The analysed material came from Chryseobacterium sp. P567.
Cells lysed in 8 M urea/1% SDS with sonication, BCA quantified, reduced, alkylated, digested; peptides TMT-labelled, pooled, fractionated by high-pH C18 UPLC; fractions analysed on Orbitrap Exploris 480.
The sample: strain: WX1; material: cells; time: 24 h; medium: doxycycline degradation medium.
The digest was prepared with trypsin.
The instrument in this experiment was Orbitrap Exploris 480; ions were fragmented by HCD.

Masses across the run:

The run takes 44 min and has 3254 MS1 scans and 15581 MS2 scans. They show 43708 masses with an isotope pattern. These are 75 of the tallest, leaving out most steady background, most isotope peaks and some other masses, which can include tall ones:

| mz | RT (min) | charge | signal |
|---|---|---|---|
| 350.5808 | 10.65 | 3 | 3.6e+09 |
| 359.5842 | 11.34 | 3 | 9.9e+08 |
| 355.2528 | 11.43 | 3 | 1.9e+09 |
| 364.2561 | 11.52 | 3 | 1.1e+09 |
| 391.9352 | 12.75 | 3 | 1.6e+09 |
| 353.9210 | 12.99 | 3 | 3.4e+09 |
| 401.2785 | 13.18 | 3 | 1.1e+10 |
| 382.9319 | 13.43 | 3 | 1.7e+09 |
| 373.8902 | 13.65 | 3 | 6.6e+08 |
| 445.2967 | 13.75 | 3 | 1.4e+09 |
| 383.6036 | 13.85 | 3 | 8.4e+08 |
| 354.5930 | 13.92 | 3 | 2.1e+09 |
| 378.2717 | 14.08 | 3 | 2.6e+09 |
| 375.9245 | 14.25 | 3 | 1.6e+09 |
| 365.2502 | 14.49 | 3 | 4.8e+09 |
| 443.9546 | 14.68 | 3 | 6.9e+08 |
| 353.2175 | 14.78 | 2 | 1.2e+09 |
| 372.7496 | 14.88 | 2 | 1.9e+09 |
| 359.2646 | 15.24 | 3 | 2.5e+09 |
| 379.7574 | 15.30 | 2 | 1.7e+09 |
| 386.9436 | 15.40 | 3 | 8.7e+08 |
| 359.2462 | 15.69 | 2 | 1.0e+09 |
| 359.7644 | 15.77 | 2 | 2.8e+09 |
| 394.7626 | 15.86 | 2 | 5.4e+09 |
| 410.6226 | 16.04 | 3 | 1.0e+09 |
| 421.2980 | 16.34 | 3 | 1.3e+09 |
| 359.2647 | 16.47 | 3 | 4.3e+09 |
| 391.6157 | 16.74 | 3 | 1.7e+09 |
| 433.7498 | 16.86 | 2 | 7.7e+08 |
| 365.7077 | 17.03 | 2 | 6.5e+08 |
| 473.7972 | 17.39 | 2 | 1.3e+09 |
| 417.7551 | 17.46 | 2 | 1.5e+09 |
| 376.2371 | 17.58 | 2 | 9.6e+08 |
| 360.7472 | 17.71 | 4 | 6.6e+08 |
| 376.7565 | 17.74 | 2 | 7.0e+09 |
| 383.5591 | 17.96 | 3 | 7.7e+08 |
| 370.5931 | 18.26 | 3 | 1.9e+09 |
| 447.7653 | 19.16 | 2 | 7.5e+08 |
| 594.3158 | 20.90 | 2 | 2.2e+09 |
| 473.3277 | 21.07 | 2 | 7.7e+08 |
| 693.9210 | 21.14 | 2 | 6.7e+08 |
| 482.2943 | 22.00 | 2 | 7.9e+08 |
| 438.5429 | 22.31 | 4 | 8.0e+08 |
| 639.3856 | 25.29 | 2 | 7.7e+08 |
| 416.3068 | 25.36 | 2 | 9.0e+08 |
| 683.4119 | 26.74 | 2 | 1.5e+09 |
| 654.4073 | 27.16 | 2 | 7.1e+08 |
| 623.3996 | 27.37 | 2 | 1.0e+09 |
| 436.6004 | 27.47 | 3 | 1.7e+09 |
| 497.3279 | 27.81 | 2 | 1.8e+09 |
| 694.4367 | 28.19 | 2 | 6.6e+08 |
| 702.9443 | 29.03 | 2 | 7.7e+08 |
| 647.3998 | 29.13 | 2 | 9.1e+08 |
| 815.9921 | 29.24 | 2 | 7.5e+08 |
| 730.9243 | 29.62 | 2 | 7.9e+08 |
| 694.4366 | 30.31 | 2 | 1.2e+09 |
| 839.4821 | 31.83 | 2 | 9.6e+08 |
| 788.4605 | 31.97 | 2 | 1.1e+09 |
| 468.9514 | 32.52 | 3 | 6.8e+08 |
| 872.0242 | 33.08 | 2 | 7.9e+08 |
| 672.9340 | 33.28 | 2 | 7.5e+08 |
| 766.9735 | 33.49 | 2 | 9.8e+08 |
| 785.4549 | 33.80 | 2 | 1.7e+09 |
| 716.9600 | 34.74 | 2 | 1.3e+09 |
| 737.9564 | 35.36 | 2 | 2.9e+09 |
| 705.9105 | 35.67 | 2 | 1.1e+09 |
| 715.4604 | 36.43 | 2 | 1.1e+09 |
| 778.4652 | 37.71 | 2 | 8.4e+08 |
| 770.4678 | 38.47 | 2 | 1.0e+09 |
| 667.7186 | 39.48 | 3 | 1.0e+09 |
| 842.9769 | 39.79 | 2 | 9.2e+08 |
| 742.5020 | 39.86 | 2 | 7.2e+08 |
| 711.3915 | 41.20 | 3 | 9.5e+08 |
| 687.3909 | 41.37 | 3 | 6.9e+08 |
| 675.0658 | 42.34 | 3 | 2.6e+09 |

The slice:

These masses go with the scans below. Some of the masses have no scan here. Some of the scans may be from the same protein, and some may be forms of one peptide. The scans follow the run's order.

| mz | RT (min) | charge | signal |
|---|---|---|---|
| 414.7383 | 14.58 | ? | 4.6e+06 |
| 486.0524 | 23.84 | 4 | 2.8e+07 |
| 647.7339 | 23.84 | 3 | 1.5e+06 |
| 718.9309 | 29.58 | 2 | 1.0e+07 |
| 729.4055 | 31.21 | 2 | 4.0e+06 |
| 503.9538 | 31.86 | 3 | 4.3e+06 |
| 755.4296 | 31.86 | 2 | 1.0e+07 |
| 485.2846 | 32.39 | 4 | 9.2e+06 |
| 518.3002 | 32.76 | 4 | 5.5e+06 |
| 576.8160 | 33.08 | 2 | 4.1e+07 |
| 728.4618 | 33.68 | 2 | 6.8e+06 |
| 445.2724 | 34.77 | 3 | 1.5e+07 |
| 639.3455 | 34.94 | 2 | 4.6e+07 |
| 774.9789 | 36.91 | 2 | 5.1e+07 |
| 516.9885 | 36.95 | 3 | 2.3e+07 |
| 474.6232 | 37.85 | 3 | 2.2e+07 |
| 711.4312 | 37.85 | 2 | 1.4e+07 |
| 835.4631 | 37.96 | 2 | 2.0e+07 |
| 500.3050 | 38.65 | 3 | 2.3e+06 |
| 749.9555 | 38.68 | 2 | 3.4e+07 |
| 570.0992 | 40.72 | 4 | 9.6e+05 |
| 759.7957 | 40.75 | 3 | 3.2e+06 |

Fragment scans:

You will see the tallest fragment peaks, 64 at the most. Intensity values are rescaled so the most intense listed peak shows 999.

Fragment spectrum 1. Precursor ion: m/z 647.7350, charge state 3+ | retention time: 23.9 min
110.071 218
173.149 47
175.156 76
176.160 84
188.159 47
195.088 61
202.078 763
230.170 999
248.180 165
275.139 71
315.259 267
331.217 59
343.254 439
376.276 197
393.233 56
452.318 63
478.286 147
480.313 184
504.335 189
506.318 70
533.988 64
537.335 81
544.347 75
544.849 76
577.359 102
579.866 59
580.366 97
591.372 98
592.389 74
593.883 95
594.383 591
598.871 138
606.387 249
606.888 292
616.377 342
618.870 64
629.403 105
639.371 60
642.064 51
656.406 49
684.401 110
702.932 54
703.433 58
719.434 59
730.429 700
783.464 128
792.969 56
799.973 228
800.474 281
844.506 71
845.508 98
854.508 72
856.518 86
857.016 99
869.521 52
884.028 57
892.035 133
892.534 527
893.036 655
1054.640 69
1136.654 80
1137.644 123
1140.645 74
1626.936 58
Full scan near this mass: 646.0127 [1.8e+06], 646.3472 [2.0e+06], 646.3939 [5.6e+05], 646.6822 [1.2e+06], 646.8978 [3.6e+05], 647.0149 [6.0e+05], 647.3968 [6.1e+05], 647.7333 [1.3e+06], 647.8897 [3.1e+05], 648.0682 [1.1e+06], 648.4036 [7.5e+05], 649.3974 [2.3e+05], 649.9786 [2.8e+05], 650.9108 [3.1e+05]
Assignments: 110.071 = imm H, 230.170 = whole tag, 315.259 = a1, 343.254 = b1, 376.276 = y1, 452.318 = a2, 480.313 = b2, 504.335 = y3, 537.335 = b3, 544.347 = y6^2+, 544.849 = y6^2+ iso1, 579.866 = y7^2+, 606.387 = b7^2+, 606.888 = b7^2+ iso1, 629.403 = y8^2+, 642.064 = precursor-17^3+, 656.406 = a4, 684.401 = b4, 702.932 = y9^2+, 703.433 = y9^2+ iso1, 719.434 = b9^2+, 730.429 = y5, 783.464 = b5, 799.973 = y11^2+, 800.474 = y11^2+ iso1, 854.508 = b6
Candidates: {"[TMT6plex]-LHGFVAK[TMT6plex]PEGAK[TMT6plex]": "secure"}

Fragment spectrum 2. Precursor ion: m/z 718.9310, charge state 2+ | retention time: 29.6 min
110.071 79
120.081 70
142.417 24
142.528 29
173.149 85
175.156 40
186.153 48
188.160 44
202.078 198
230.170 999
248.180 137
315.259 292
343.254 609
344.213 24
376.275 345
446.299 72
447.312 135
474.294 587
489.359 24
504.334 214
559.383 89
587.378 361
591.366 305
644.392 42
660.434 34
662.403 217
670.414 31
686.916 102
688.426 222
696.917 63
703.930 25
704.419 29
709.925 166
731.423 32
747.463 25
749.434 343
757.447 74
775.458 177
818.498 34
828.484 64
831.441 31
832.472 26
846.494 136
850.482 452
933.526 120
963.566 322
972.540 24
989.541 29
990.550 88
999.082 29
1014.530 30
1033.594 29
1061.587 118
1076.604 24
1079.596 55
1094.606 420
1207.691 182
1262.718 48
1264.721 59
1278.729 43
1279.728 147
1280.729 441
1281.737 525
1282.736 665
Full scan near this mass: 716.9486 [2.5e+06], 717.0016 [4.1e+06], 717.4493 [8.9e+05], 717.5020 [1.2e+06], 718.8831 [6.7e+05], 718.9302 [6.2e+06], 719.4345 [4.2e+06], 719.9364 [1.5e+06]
Assignments: 230.170 = whole tag, 315.259 = a1, 343.254 = b1, 376.275 = y1, 446.299 = a2, 447.312 = y2, 474.294 = b2, 504.334 = y3, 559.383 = a3, 587.378 = b3, 591.366 = y4, 644.392 = y5-18, 660.434 = a4, 662.403 = y5, 670.414 = b4-18, 688.426 = b4, 709.925 = precursor-18^2+, 731.423 = y6-18, 747.463 = a5, 749.434 = y6, 757.447 = b5-18, 775.458 = b5, 818.498 = a6, 828.484 = b6-18, 832.472 = y7-18, 846.494 = b6, 850.482 = y7, 933.526 = b7, 963.566 = y8, 972.540 = b8-18, 990.550 = b8, 1033.594 = a9, 1061.587 = b9, 1076.604 = y9-18, 1094.606 = y9
Candidates: {"[TMT6plex]-LMLTSASGAK[TMT6plex]": "secure"}

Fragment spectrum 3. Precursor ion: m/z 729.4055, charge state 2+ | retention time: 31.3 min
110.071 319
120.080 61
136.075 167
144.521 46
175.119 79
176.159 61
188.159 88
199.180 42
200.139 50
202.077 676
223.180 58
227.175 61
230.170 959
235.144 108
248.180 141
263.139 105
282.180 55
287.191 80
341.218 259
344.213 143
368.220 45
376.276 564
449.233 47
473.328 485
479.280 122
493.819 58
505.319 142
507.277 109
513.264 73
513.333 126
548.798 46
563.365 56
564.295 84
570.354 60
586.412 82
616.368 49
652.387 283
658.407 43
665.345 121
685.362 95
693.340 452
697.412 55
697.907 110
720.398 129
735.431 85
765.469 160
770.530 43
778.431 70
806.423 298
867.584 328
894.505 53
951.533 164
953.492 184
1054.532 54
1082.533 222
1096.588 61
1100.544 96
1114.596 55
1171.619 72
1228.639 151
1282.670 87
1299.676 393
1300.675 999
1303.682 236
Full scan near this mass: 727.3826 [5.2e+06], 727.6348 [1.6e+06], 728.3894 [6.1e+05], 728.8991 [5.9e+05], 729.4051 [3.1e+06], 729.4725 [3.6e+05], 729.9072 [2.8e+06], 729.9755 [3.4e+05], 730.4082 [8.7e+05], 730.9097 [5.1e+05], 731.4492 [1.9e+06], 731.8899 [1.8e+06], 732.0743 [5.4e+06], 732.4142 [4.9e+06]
Assignments: 120.080 = imm F, 136.075 = imm Y, 230.170 = whole tag, 287.191 = b1, 344.213 = b2, 376.276 = y1, 479.280 = a3, 505.319 = y2, 507.277 = b3, 548.798 = y7-18^2+, 564.295 = b4, 652.387 = y3, 665.345 = a5, 693.340 = b5, 720.398 = precursor-18^2+, 765.469 = y4, 778.431 = a6, 806.423 = b6, 894.505 = y5, 951.533 = y6, 953.492 = b7, 1054.532 = a8, 1082.533 = b8, 1096.588 = y7-18, 1114.596 = y7, 1171.619 = y8
Candidates: {"[TMT6plex]-GGYGEIFEK[TMT6plex]": "secure"}

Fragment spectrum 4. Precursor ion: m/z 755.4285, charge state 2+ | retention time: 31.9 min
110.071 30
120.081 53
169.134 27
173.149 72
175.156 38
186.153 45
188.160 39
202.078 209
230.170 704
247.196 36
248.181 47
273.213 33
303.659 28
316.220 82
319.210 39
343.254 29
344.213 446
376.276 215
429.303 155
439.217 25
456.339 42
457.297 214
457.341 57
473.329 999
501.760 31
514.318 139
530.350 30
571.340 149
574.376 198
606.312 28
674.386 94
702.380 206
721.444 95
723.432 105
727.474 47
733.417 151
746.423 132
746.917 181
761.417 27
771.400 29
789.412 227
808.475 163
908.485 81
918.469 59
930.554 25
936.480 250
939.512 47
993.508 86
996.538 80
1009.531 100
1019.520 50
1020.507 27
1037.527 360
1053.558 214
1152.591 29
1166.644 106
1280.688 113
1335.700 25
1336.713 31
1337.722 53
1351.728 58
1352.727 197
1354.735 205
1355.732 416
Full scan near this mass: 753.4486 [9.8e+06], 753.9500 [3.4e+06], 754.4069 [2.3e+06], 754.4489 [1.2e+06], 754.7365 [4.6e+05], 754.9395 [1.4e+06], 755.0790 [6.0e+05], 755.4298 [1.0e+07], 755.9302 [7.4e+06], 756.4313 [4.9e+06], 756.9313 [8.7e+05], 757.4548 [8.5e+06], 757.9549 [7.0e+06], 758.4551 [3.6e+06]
Assignments: 120.081 = imm F, 230.170 = whole tag, 316.220 = a1, 344.213 = b1, 376.276 = y1, 429.303 = a2, 457.297 = b2, 473.329 = y2, 514.318 = b3, 571.340 = b4, 574.376 = y3, 674.386 = a5, 702.380 = b5, 721.444 = y4, 746.423 = precursor-18^2+, 746.917 = precursor-17^2+, 761.417 = a6, 771.400 = b6-18, 789.412 = b6, 808.475 = y5, 908.485 = a7, 918.469 = b7-18, 936.480 = b7, 939.512 = y6, 996.538 = y7, 1009.531 = a8, 1019.520 = b8-18, 1020.507 = b8-17, 1037.527 = b8, 1053.558 = y8, 1166.644 = y9
Candidates: {"[TMT6plex]-NLGGMSFTPK[TMT6plex]": "secure"}

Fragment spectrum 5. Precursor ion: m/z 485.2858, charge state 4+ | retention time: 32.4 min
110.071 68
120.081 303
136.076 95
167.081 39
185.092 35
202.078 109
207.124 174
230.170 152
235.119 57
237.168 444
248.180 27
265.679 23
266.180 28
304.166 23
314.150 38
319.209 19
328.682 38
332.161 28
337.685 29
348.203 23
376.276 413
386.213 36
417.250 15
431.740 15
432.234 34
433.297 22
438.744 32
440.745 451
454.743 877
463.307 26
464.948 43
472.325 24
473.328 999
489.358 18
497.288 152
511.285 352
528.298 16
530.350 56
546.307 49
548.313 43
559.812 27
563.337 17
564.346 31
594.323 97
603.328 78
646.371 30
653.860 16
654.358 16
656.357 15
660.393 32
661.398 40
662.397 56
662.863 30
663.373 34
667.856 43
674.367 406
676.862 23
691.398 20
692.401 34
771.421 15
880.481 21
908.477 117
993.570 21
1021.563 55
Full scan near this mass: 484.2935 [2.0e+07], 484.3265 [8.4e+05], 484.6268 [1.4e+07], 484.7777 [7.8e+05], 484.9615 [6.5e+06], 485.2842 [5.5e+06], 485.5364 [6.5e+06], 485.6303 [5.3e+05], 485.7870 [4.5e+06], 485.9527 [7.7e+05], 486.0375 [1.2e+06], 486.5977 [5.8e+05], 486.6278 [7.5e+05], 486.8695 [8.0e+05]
Assignments: 110.071 = imm H, 120.081 = imm F, 167.081 = int. PS-18, 185.092 = int. PS, 207.124 = int. PH-28, 230.170 = whole tag, 235.119 = int. PH, 237.168 = y2^2+, 314.150 = int. PSF-18, 332.161 = int. PSF, 348.203 = int. PHI, 376.276 = y1, 454.743 = b7^2+, 464.948 = y10^3+, 473.328 = y2, 511.285 = b8^2+, 528.298 = b4-18, 546.307 = b4, 559.812 = b9^2+, 594.323 = b10-18^2+, 603.328 = b10^2+, 646.371 = a5, 656.357 = b5-18, 667.856 = b11-18^2+, 674.367 = b5, 676.862 = b11^2+, 771.421 = b6, 880.481 = a7, 908.477 = b7, 993.570 = a8, 1021.563 = b8
Candidates: {"[TMT6plex]-GTGTQPHIPSFIPK[TMT6plex]": "secure"}

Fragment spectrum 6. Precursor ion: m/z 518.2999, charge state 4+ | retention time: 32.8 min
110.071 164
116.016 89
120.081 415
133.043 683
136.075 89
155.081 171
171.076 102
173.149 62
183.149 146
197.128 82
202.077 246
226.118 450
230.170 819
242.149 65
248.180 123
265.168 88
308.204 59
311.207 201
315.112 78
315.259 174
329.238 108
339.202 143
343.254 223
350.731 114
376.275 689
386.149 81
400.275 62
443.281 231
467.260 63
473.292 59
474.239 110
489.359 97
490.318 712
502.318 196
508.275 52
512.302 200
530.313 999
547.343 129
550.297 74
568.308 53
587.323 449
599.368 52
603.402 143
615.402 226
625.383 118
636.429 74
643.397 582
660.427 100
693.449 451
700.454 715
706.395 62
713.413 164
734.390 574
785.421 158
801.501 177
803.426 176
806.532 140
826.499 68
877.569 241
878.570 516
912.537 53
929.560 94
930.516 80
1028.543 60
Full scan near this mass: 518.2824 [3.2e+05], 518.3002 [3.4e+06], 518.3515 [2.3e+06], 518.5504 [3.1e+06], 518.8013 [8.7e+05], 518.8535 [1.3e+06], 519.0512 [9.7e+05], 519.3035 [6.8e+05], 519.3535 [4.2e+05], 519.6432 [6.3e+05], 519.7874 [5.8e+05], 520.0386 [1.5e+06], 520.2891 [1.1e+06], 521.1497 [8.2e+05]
Assignments: 133.043 = imm C(cam), 226.118 = int. PGA, 230.170 = whole tag, 242.149 = int. GAI, 315.112 = int. C[Carbamidomethyl]PG, 329.238 = b1, 339.202 = int. PGAI, 350.731 = y4^2+, 376.275 = y1, 386.149 = int. C[Carbamidomethyl]PGA, 443.281 = b2, 467.260 = int. PGAIQ, 473.292 = y2-17, 490.318 = y2, 502.318 = a3, 512.302 = b3-18, 530.313 = b3, 568.308 = int. PGAIQT, 603.402 = y3, 615.402 = a4, 625.383 = b4-18, 643.397 = b4, 700.454 = y4, 785.421 = b5-18, 801.501 = y5, 803.426 = b5, 912.537 = y6-17, 929.560 = y6, 1028.543 = b8
Candidates: {"[TMT6plex]-VNSIC[Carbamidomethyl]PGAIQTPINK[TMT6plex]": "secure"}

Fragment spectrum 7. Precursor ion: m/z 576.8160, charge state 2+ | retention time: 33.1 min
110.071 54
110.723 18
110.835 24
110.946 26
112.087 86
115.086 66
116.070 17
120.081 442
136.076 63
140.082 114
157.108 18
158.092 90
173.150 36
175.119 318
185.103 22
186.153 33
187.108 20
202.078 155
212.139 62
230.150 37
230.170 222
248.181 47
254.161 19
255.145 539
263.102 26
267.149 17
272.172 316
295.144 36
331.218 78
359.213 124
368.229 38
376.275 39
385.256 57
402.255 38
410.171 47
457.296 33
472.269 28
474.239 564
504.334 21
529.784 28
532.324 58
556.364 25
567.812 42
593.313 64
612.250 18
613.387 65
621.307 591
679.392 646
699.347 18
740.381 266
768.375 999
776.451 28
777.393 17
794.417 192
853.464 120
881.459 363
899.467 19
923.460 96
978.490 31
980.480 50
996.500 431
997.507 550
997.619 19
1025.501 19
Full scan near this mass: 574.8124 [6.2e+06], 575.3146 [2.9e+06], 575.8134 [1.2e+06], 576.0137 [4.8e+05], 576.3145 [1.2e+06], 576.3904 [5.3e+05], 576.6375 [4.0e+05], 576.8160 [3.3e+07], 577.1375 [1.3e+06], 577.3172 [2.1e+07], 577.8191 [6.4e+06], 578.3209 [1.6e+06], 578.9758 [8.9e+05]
Assignments: 112.087 = imm R-17, 120.081 = imm F, 157.108 = y1-18, 158.092 = y1-17, 175.119 = y1, 230.170 = whole tag, 254.161 = y2-18, 255.145 = y2-17, 263.102 = int. DF, 267.149 = int. FF-28, 272.172 = y2, 295.144 = int. FF, 331.218 = a1, 359.213 = b1, 368.229 = y3-17, 385.256 = y3, 410.171 = int. DFF, 474.239 = b2, 532.324 = y4, 567.812 = precursor-18^2+, 593.313 = a3, 621.307 = b3, 679.392 = y5, 740.381 = a4, 768.375 = b4, 777.393 = y6-17, 794.417 = y6, 853.464 = a5, 881.459 = b5
Candidates: {"[TMT6plex]-EDFFIPR": "secure"}

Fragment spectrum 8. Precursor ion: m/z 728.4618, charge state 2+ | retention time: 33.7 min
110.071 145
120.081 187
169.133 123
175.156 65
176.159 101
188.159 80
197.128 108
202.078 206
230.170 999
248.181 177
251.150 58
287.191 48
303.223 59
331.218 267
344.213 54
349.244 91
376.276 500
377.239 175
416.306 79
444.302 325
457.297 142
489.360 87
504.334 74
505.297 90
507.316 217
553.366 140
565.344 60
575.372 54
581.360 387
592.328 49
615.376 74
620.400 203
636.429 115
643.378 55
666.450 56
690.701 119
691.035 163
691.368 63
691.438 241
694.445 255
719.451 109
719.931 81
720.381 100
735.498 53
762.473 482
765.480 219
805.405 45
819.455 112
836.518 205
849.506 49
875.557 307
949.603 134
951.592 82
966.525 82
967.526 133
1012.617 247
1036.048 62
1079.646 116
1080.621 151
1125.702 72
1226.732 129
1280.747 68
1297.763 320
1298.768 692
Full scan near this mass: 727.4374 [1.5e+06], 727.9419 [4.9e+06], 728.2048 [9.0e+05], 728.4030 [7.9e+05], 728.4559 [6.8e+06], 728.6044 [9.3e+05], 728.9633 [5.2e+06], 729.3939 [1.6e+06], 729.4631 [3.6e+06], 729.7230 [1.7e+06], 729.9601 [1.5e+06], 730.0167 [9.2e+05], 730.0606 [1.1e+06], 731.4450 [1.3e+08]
Assignments: 110.071 = imm H, 230.170 = whole tag, 251.150 = int. LH, 303.223 = a1, 331.218 = b1, 376.276 = y1, 416.306 = a2, 444.302 = b2, 507.316 = y2, 553.366 = a3, 581.360 = b3, 620.400 = y3, 666.450 = a4, 691.438 = y4, 694.445 = b4, 719.451 = precursor-18^2+, 762.473 = y5, 765.480 = b5, 836.518 = b6, 875.557 = y6, 949.603 = b7, 1012.617 = y7, 1125.702 = y8
Candidates: {"[TMT6plex]-TLHLAALMK[TMT6plex]": "secure"}

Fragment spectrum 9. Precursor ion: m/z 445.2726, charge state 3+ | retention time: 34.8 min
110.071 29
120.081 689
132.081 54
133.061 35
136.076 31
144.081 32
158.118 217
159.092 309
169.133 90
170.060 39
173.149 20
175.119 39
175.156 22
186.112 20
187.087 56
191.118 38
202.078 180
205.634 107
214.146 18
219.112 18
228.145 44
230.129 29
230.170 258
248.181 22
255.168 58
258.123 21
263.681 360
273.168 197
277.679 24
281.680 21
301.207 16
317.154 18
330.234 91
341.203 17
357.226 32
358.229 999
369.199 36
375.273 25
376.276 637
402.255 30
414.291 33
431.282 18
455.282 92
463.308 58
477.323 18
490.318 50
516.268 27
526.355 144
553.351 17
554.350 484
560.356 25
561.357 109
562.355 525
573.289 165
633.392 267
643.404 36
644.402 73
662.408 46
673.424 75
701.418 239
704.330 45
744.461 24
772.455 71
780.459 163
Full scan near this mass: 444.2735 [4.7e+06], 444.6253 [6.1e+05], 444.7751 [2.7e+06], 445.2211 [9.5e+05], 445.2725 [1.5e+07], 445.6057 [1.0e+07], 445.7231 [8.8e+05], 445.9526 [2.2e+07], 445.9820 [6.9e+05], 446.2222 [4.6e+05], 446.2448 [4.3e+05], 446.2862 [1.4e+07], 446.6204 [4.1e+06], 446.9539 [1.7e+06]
Assignments: 120.081 = imm F, 159.092 = imm W, 191.118 = int. FA-28, 219.112 = int. FA, 230.129 = int. AW-28, 230.170 = whole tag, 258.123 = int. AW, 273.168 = y2-17^2+, 281.680 = y2^2+, 330.234 = a1, 358.229 = b1, 376.276 = y1, 455.282 = b2, 526.355 = a3, 554.350 = b3, 562.355 = y2, 633.392 = y3, 673.424 = a4, 701.418 = b4, 744.461 = a5, 772.455 = b5, 780.459 = y4
Candidates: {"[TMT6plex]-QPVFAWK[TMT6plex]": "secure"}

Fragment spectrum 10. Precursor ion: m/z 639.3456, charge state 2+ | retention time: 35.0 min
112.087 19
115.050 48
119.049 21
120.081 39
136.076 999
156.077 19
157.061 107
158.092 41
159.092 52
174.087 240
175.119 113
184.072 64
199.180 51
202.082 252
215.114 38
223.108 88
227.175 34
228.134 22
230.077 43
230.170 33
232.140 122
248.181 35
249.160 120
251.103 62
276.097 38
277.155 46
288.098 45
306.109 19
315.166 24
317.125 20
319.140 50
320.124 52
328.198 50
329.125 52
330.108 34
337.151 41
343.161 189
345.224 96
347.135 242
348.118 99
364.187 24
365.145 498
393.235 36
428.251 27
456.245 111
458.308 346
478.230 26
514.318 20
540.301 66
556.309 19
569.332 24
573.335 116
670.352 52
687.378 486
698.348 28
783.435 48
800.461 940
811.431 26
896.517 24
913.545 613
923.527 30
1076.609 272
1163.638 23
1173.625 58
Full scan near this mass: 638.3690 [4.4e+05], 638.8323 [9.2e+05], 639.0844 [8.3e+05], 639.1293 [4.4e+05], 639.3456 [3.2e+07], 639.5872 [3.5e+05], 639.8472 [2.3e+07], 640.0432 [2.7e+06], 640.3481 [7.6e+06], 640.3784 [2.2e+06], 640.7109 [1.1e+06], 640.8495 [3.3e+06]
Assignments: 112.087 = imm R-17, 136.076 = imm Y, 158.092 = y1-17, 174.087 = a2, 175.119 = y1, 184.072 = b2-18, 199.180 = int. II-28, 202.082 = b2, 215.114 = y2-17, 223.108 = int. SY-28, 227.175 = int. II, 228.134 = int. IN, 230.077 = int. ND, 232.140 = y2, 249.160 = int. YI-28, 251.103 = int. SY, 277.155 = int. YI, 328.198 = y3-17, 337.151 = a3, 343.161 = int. IND, 345.224 = y3, 347.135 = b3-18, 348.118 = b3-17, 364.187 = int. SYI, 365.145 = b3, 456.245 = int. IIND, 458.308 = y4, 478.230 = b4, 556.309 = y5-17, 573.335 = y5, 670.352 = y6-17, 687.378 = y6, 783.435 = y7-17, 800.461 = y7, 896.517 = y8-17, 913.545 = y8, 1076.609 = y9, 1163.638 = y10
Candidates: {"NSYIINDILGR": "secure"}

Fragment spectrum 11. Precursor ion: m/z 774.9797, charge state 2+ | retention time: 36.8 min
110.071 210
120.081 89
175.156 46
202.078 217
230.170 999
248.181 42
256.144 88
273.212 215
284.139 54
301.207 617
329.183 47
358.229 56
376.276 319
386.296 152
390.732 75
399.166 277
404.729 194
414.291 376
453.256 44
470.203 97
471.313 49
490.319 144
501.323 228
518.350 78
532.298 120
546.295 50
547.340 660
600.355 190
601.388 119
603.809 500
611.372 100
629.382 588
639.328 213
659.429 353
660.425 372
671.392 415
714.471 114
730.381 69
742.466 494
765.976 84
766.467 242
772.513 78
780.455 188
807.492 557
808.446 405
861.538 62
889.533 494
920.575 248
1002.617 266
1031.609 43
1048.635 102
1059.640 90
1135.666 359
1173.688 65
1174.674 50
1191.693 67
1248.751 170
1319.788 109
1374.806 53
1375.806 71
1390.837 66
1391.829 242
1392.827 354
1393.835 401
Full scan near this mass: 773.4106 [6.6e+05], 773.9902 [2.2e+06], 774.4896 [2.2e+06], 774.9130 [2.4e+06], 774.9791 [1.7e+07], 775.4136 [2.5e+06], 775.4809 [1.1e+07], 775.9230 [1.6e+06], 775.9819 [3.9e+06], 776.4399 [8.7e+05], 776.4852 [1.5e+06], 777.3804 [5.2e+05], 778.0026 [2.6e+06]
Assignments: 120.081 = imm F, 230.170 = whole tag, 273.212 = a1, 301.207 = b1, 329.183 = int. ISQ, 376.276 = y1, 386.296 = a2, 414.291 = b2, 490.319 = y2, 501.323 = b3, 547.340 = y3, 601.388 = a4, 611.372 = b4-18, 629.382 = b4, 660.425 = y4, 714.471 = a5, 742.466 = b5, 765.976 = precursor-18^2+, 766.467 = precursor-17^2+, 807.492 = y5, 861.538 = a6, 889.533 = b6, 920.575 = y6, 1002.617 = b7, 1031.609 = y7-17, 1048.635 = y7, 1059.640 = b8, 1135.666 = y8, 1173.688 = b9, 1248.751 = y9
Candidates: {"[TMT6plex]-AISQIFIGNK[TMT6plex]": "secure"}

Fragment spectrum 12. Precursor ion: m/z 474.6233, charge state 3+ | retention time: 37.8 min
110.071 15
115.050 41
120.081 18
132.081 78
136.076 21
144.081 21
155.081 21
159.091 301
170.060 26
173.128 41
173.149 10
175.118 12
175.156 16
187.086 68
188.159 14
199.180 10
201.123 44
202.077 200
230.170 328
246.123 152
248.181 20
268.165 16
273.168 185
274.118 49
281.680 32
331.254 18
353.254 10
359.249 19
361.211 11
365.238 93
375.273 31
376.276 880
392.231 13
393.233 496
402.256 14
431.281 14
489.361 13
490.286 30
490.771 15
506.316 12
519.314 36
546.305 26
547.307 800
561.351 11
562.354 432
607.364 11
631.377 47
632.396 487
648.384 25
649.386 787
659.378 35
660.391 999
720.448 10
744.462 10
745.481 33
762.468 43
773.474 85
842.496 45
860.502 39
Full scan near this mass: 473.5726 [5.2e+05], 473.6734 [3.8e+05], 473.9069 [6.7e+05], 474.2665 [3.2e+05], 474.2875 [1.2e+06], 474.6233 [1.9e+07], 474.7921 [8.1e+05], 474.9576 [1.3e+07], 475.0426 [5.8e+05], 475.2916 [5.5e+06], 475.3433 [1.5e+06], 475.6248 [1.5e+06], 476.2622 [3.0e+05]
Assignments: 136.076 = imm Y, 155.081 = int. PG, 159.091 = imm W, 173.128 = int. IS-28, 201.123 = int. IS, 230.170 = whole tag, 246.123 = int. SW-28, 268.165 = int. PGL, 273.168 = y2-17^2+, 274.118 = int. SW, 281.680 = y2^2+, 359.249 = y1-17, 365.238 = a1, 376.276 = y1, 393.233 = b1, 490.286 = b2, 506.316 = y7-18^2+, 519.314 = a3, 547.307 = b3, 562.354 = y2, 631.377 = y3-18, 632.396 = a4, 649.386 = y3, 660.391 = b4, 744.462 = y4-18, 745.481 = a5, 762.468 = y4, 773.474 = b5, 842.496 = b6-18, 860.502 = b6
Candidates: {"[TMT6plex]-YPGLISWK[TMT6plex]": "secure"}

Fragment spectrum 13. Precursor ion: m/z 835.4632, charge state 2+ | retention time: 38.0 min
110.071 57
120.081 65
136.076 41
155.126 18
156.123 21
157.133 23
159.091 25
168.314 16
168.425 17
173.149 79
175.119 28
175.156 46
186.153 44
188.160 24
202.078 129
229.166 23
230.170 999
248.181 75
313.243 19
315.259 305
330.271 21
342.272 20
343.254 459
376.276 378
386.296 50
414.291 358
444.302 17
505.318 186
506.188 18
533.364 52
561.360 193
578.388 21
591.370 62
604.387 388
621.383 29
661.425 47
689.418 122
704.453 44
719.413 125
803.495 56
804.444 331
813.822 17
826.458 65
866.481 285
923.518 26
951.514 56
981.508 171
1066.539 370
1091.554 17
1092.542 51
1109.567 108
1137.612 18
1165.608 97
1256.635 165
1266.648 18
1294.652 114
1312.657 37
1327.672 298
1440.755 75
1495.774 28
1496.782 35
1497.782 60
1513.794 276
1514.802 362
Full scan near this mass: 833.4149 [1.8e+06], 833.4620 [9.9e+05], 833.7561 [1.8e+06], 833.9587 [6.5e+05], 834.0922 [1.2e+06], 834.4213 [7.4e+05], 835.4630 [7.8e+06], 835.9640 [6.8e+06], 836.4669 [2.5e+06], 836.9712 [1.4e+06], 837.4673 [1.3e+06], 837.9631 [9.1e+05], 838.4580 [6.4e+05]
Assignments: 120.081 = imm F, 230.170 = whole tag, 315.259 = a1, 343.254 = b1, 376.276 = y1, 386.296 = a2, 414.291 = b2, 505.318 = y2, 506.188 = int. QDFD, 533.364 = a3, 561.360 = b3, 604.387 = y3, 661.425 = a4, 689.418 = b4, 719.413 = y4, 804.444 = b5, 826.458 = precursor-18^2+, 866.481 = y5, 923.518 = a6, 951.514 = b6, 981.508 = y6, 1066.539 = b7, 1091.554 = y7-18, 1092.542 = y7-17, 1109.567 = y7, 1137.612 = a8, 1165.608 = b8, 1256.635 = y8, 1266.648 = a9, 1294.652 = b9, 1327.672 = y9
Candidates: {"[TMT6plex]-IAFQDFDVEK[TMT6plex]": "secure"}

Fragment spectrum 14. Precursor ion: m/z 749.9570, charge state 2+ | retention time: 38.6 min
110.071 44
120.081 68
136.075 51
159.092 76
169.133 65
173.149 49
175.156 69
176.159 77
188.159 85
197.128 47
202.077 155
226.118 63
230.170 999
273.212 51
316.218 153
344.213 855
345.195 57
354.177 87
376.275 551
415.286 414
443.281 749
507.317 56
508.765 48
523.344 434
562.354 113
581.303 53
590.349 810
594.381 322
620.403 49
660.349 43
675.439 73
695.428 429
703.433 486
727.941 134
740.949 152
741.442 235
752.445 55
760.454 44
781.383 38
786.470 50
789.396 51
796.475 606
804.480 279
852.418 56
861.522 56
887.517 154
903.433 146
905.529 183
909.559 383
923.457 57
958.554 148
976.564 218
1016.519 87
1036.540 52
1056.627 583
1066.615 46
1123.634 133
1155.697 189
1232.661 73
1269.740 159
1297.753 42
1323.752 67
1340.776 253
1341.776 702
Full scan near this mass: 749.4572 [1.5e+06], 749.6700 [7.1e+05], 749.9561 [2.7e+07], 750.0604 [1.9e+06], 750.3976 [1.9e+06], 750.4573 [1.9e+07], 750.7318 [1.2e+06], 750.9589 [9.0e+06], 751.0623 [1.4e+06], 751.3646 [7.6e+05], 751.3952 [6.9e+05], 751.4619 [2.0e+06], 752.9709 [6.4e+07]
Assignments: 120.081 = imm F, 230.170 = whole tag, 316.218 = a1, 344.213 = b1, 376.275 = y1, 415.286 = a2, 443.281 = b2, 523.344 = y2, 562.354 = a3, 590.349 = b3, 594.381 = y3, 675.439 = a4, 695.428 = y4, 703.433 = b4, 740.949 = precursor-18^2+, 741.442 = precursor-17^2+, 786.470 = b5-18, 796.475 = y5, 804.480 = b5, 887.517 = b6-18, 905.529 = b6, 909.559 = y6, 958.554 = b7-18, 976.564 = b7, 1056.627 = y7, 1123.634 = b8, 1155.697 = y8
Candidates: {"[TMT6plex]-NVFLTTAFK[TMT6plex]": "secure"}

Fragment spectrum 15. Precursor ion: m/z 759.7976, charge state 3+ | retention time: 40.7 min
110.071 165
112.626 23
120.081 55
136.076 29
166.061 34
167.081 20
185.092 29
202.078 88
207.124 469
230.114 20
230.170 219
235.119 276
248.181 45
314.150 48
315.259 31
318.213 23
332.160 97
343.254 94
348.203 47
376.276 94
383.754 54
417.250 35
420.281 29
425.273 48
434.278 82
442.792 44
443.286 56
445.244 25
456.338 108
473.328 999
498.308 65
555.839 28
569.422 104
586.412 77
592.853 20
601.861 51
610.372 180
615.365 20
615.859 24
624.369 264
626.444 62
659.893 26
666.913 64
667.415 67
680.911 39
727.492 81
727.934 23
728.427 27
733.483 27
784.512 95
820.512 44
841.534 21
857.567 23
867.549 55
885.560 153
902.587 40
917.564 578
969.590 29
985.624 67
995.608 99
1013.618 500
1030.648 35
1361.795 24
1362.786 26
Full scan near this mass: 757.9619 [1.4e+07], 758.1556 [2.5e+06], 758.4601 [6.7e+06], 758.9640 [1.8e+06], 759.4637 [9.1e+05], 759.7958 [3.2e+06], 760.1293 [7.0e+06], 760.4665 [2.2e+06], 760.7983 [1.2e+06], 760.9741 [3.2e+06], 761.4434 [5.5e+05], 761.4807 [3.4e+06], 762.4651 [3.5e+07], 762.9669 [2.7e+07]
Against scan 5, this peptide measures about 339.26 Da heavier. Shared peaks include scan 5's y1 and y2. Shifted by that mass, divided by the ion's charge: scan 5's b4 to 885.560 (b7 here), b5 to 1013.618 (b8 here), b7^2+ to 624.369 (b10^2+ here), b8^2+ to 680.911 (b11^2+ here).
Assignments: 110.071 = imm H, 120.081 = imm F, 167.081 = int. PS-18, 185.092 = int. PS, 207.124 = int. PH-28, 230.114 = int. TQ, 230.170 = whole tag, 235.119 = int. PH, 314.150 = int. PSF-18, 315.259 = a1, 332.160 = int. PSF, 343.254 = b1, 348.203 = int. PHI, 376.276 = y1, 445.244 = int. IPSF, 456.338 = b2, 473.328 = y2, 569.422 = b3, 586.412 = y3, 615.365 = b10-18^2+, 615.859 = b10-17^2+, 624.369 = b10^2+, 626.444 = b4, 680.911 = b11^2+, 727.492 = b5, 733.483 = y4, 784.512 = b6, 820.512 = y5, 857.567 = a7, 867.549 = b7-18, 885.560 = b7, 917.564 = y6, 985.624 = a8, 995.608 = b8-18, 1013.618 = b8, 1030.648 = y7
Candidates: {"[TMT6plex]-LILGTGTQPHIPSFIPK[TMT6plex]": "secure"}

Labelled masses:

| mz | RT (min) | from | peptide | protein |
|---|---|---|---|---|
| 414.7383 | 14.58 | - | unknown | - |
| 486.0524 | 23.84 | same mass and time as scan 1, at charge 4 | [TMT6plex]-LHGFVAK[TMT6plex]PEGAK[TMT6plex] | mutL |
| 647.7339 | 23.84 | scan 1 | [TMT6plex]-LHGFVAK[TMT6plex]PEGAK[TMT6plex] | mutL |
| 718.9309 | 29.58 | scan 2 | [TMT6plex]-LMLTSASGAK[TMT6plex] | Efflux RND transporter permease subunit (A0A411DK41) |
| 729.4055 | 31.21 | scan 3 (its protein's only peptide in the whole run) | [TMT6plex]-GGYGEIFEK[TMT6plex] | Organic solvent tolerance protein OstA (A0A411DJX8) (rests on one peptide) |
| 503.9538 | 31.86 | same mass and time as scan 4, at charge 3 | [TMT6plex]-NLGGMSFTPK[TMT6plex] | NAD-dependent epimerase (A0A0N0ZY20) |
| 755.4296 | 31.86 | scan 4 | [TMT6plex]-NLGGMSFTPK[TMT6plex] | NAD-dependent epimerase (A0A0N0ZY20) |
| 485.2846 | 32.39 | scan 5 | [TMT6plex]-GTGTQPHIPSFIPK[TMT6plex] | Alcaligin biosynthesis protein (A0A411DMM4) |
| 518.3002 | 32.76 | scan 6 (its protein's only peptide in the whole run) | [TMT6plex]-VNSIC[Carbamidomethyl]PGAIQTPINK[TMT6plex] | Glucose 1-dehydrogenase (A0AAD0YZA2) (rests on one peptide) |
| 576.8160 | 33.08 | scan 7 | [TMT6plex]-EDFFIPR | Alcaligin biosynthesis protein (A0A411DMM4) |
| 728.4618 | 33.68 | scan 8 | [TMT6plex]-TLHLAALMK[TMT6plex] | RsmB/NOP family class I SAM-dependent RNA methyltransferase (A0A411DQ27) |
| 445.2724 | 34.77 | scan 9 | [TMT6plex]-QPVFAWK[TMT6plex] | a variant or close relative of NAD-dependent epimerase (A0A0N0ZY20) |
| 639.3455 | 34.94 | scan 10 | NSYIINDILGR | Alcaligin biosynthesis protein (A0A411DMM4) |
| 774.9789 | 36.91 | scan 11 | [TMT6plex]-AISQIFIGNK[TMT6plex] | Efflux RND transporter permease subunit (A0A411DK41) |
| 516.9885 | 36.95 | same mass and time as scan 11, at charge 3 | [TMT6plex]-AISQIFIGNK[TMT6plex] | Efflux RND transporter permease subunit (A0A411DK41) |
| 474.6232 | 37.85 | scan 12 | [TMT6plex]-YPGLISWK[TMT6plex] | NAD-dependent epimerase (A0A0N0ZY20) |
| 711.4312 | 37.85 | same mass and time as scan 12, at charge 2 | [TMT6plex]-YPGLISWK[TMT6plex] | NAD-dependent epimerase (A0A0N0ZY20) |
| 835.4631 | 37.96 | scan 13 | [TMT6plex]-IAFQDFDVEK[TMT6plex] | Alcaligin biosynthesis protein (A0A411DMM4) |
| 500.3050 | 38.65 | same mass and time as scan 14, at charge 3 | [TMT6plex]-NVFLTTAFK[TMT6plex] | RsmB/NOP family class I SAM-dependent RNA methyltransferase (A0A411DQ27) |
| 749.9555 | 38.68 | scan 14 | [TMT6plex]-NVFLTTAFK[TMT6plex] | RsmB/NOP family class I SAM-dependent RNA methyltransferase (A0A411DQ27) |
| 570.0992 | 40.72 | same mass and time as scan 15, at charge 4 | [TMT6plex]-LILGTGTQPHIPSFIPK[TMT6plex] | Alcaligin biosynthesis protein (A0A411DMM4) |
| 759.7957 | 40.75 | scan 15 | [TMT6plex]-LILGTGTQPHIPSFIPK[TMT6plex] | Alcaligin biosynthesis protein (A0A411DMM4) |

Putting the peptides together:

- Scans 2 and 11: 2 peptides of Efflux RND transporter permease subunit (EU348_05800, A0A411DK41, Chryseobacterium indologenes). These scans cover residues 744-753 and 775-784 of its 1031 residues.
- Scans 4, 9 and 12: 3 peptides of NAD-dependent epimerase (AOB46_05315, A0A0N0ZY20, Chryseobacterium indologenes) or of its close relatives.
- Scans 5, 7, 10, 13 and 15: 5 peptides of Alcaligin biosynthesis protein (EU348_10540, A0A411DMM4, Chryseobacterium indologenes). These scans cover residues 92-98, 151-167, 401-411 and 420-429 of its 438 residues.
- Scans 8 and 14: 2 peptides of RsmB/NOP family class I SAM-dependent RNA methyltransferase (EU348_15360, A0A411DQ27, Chryseobacterium indologenes). These scans cover residues 194-202 and 239-247 of its 401 residues.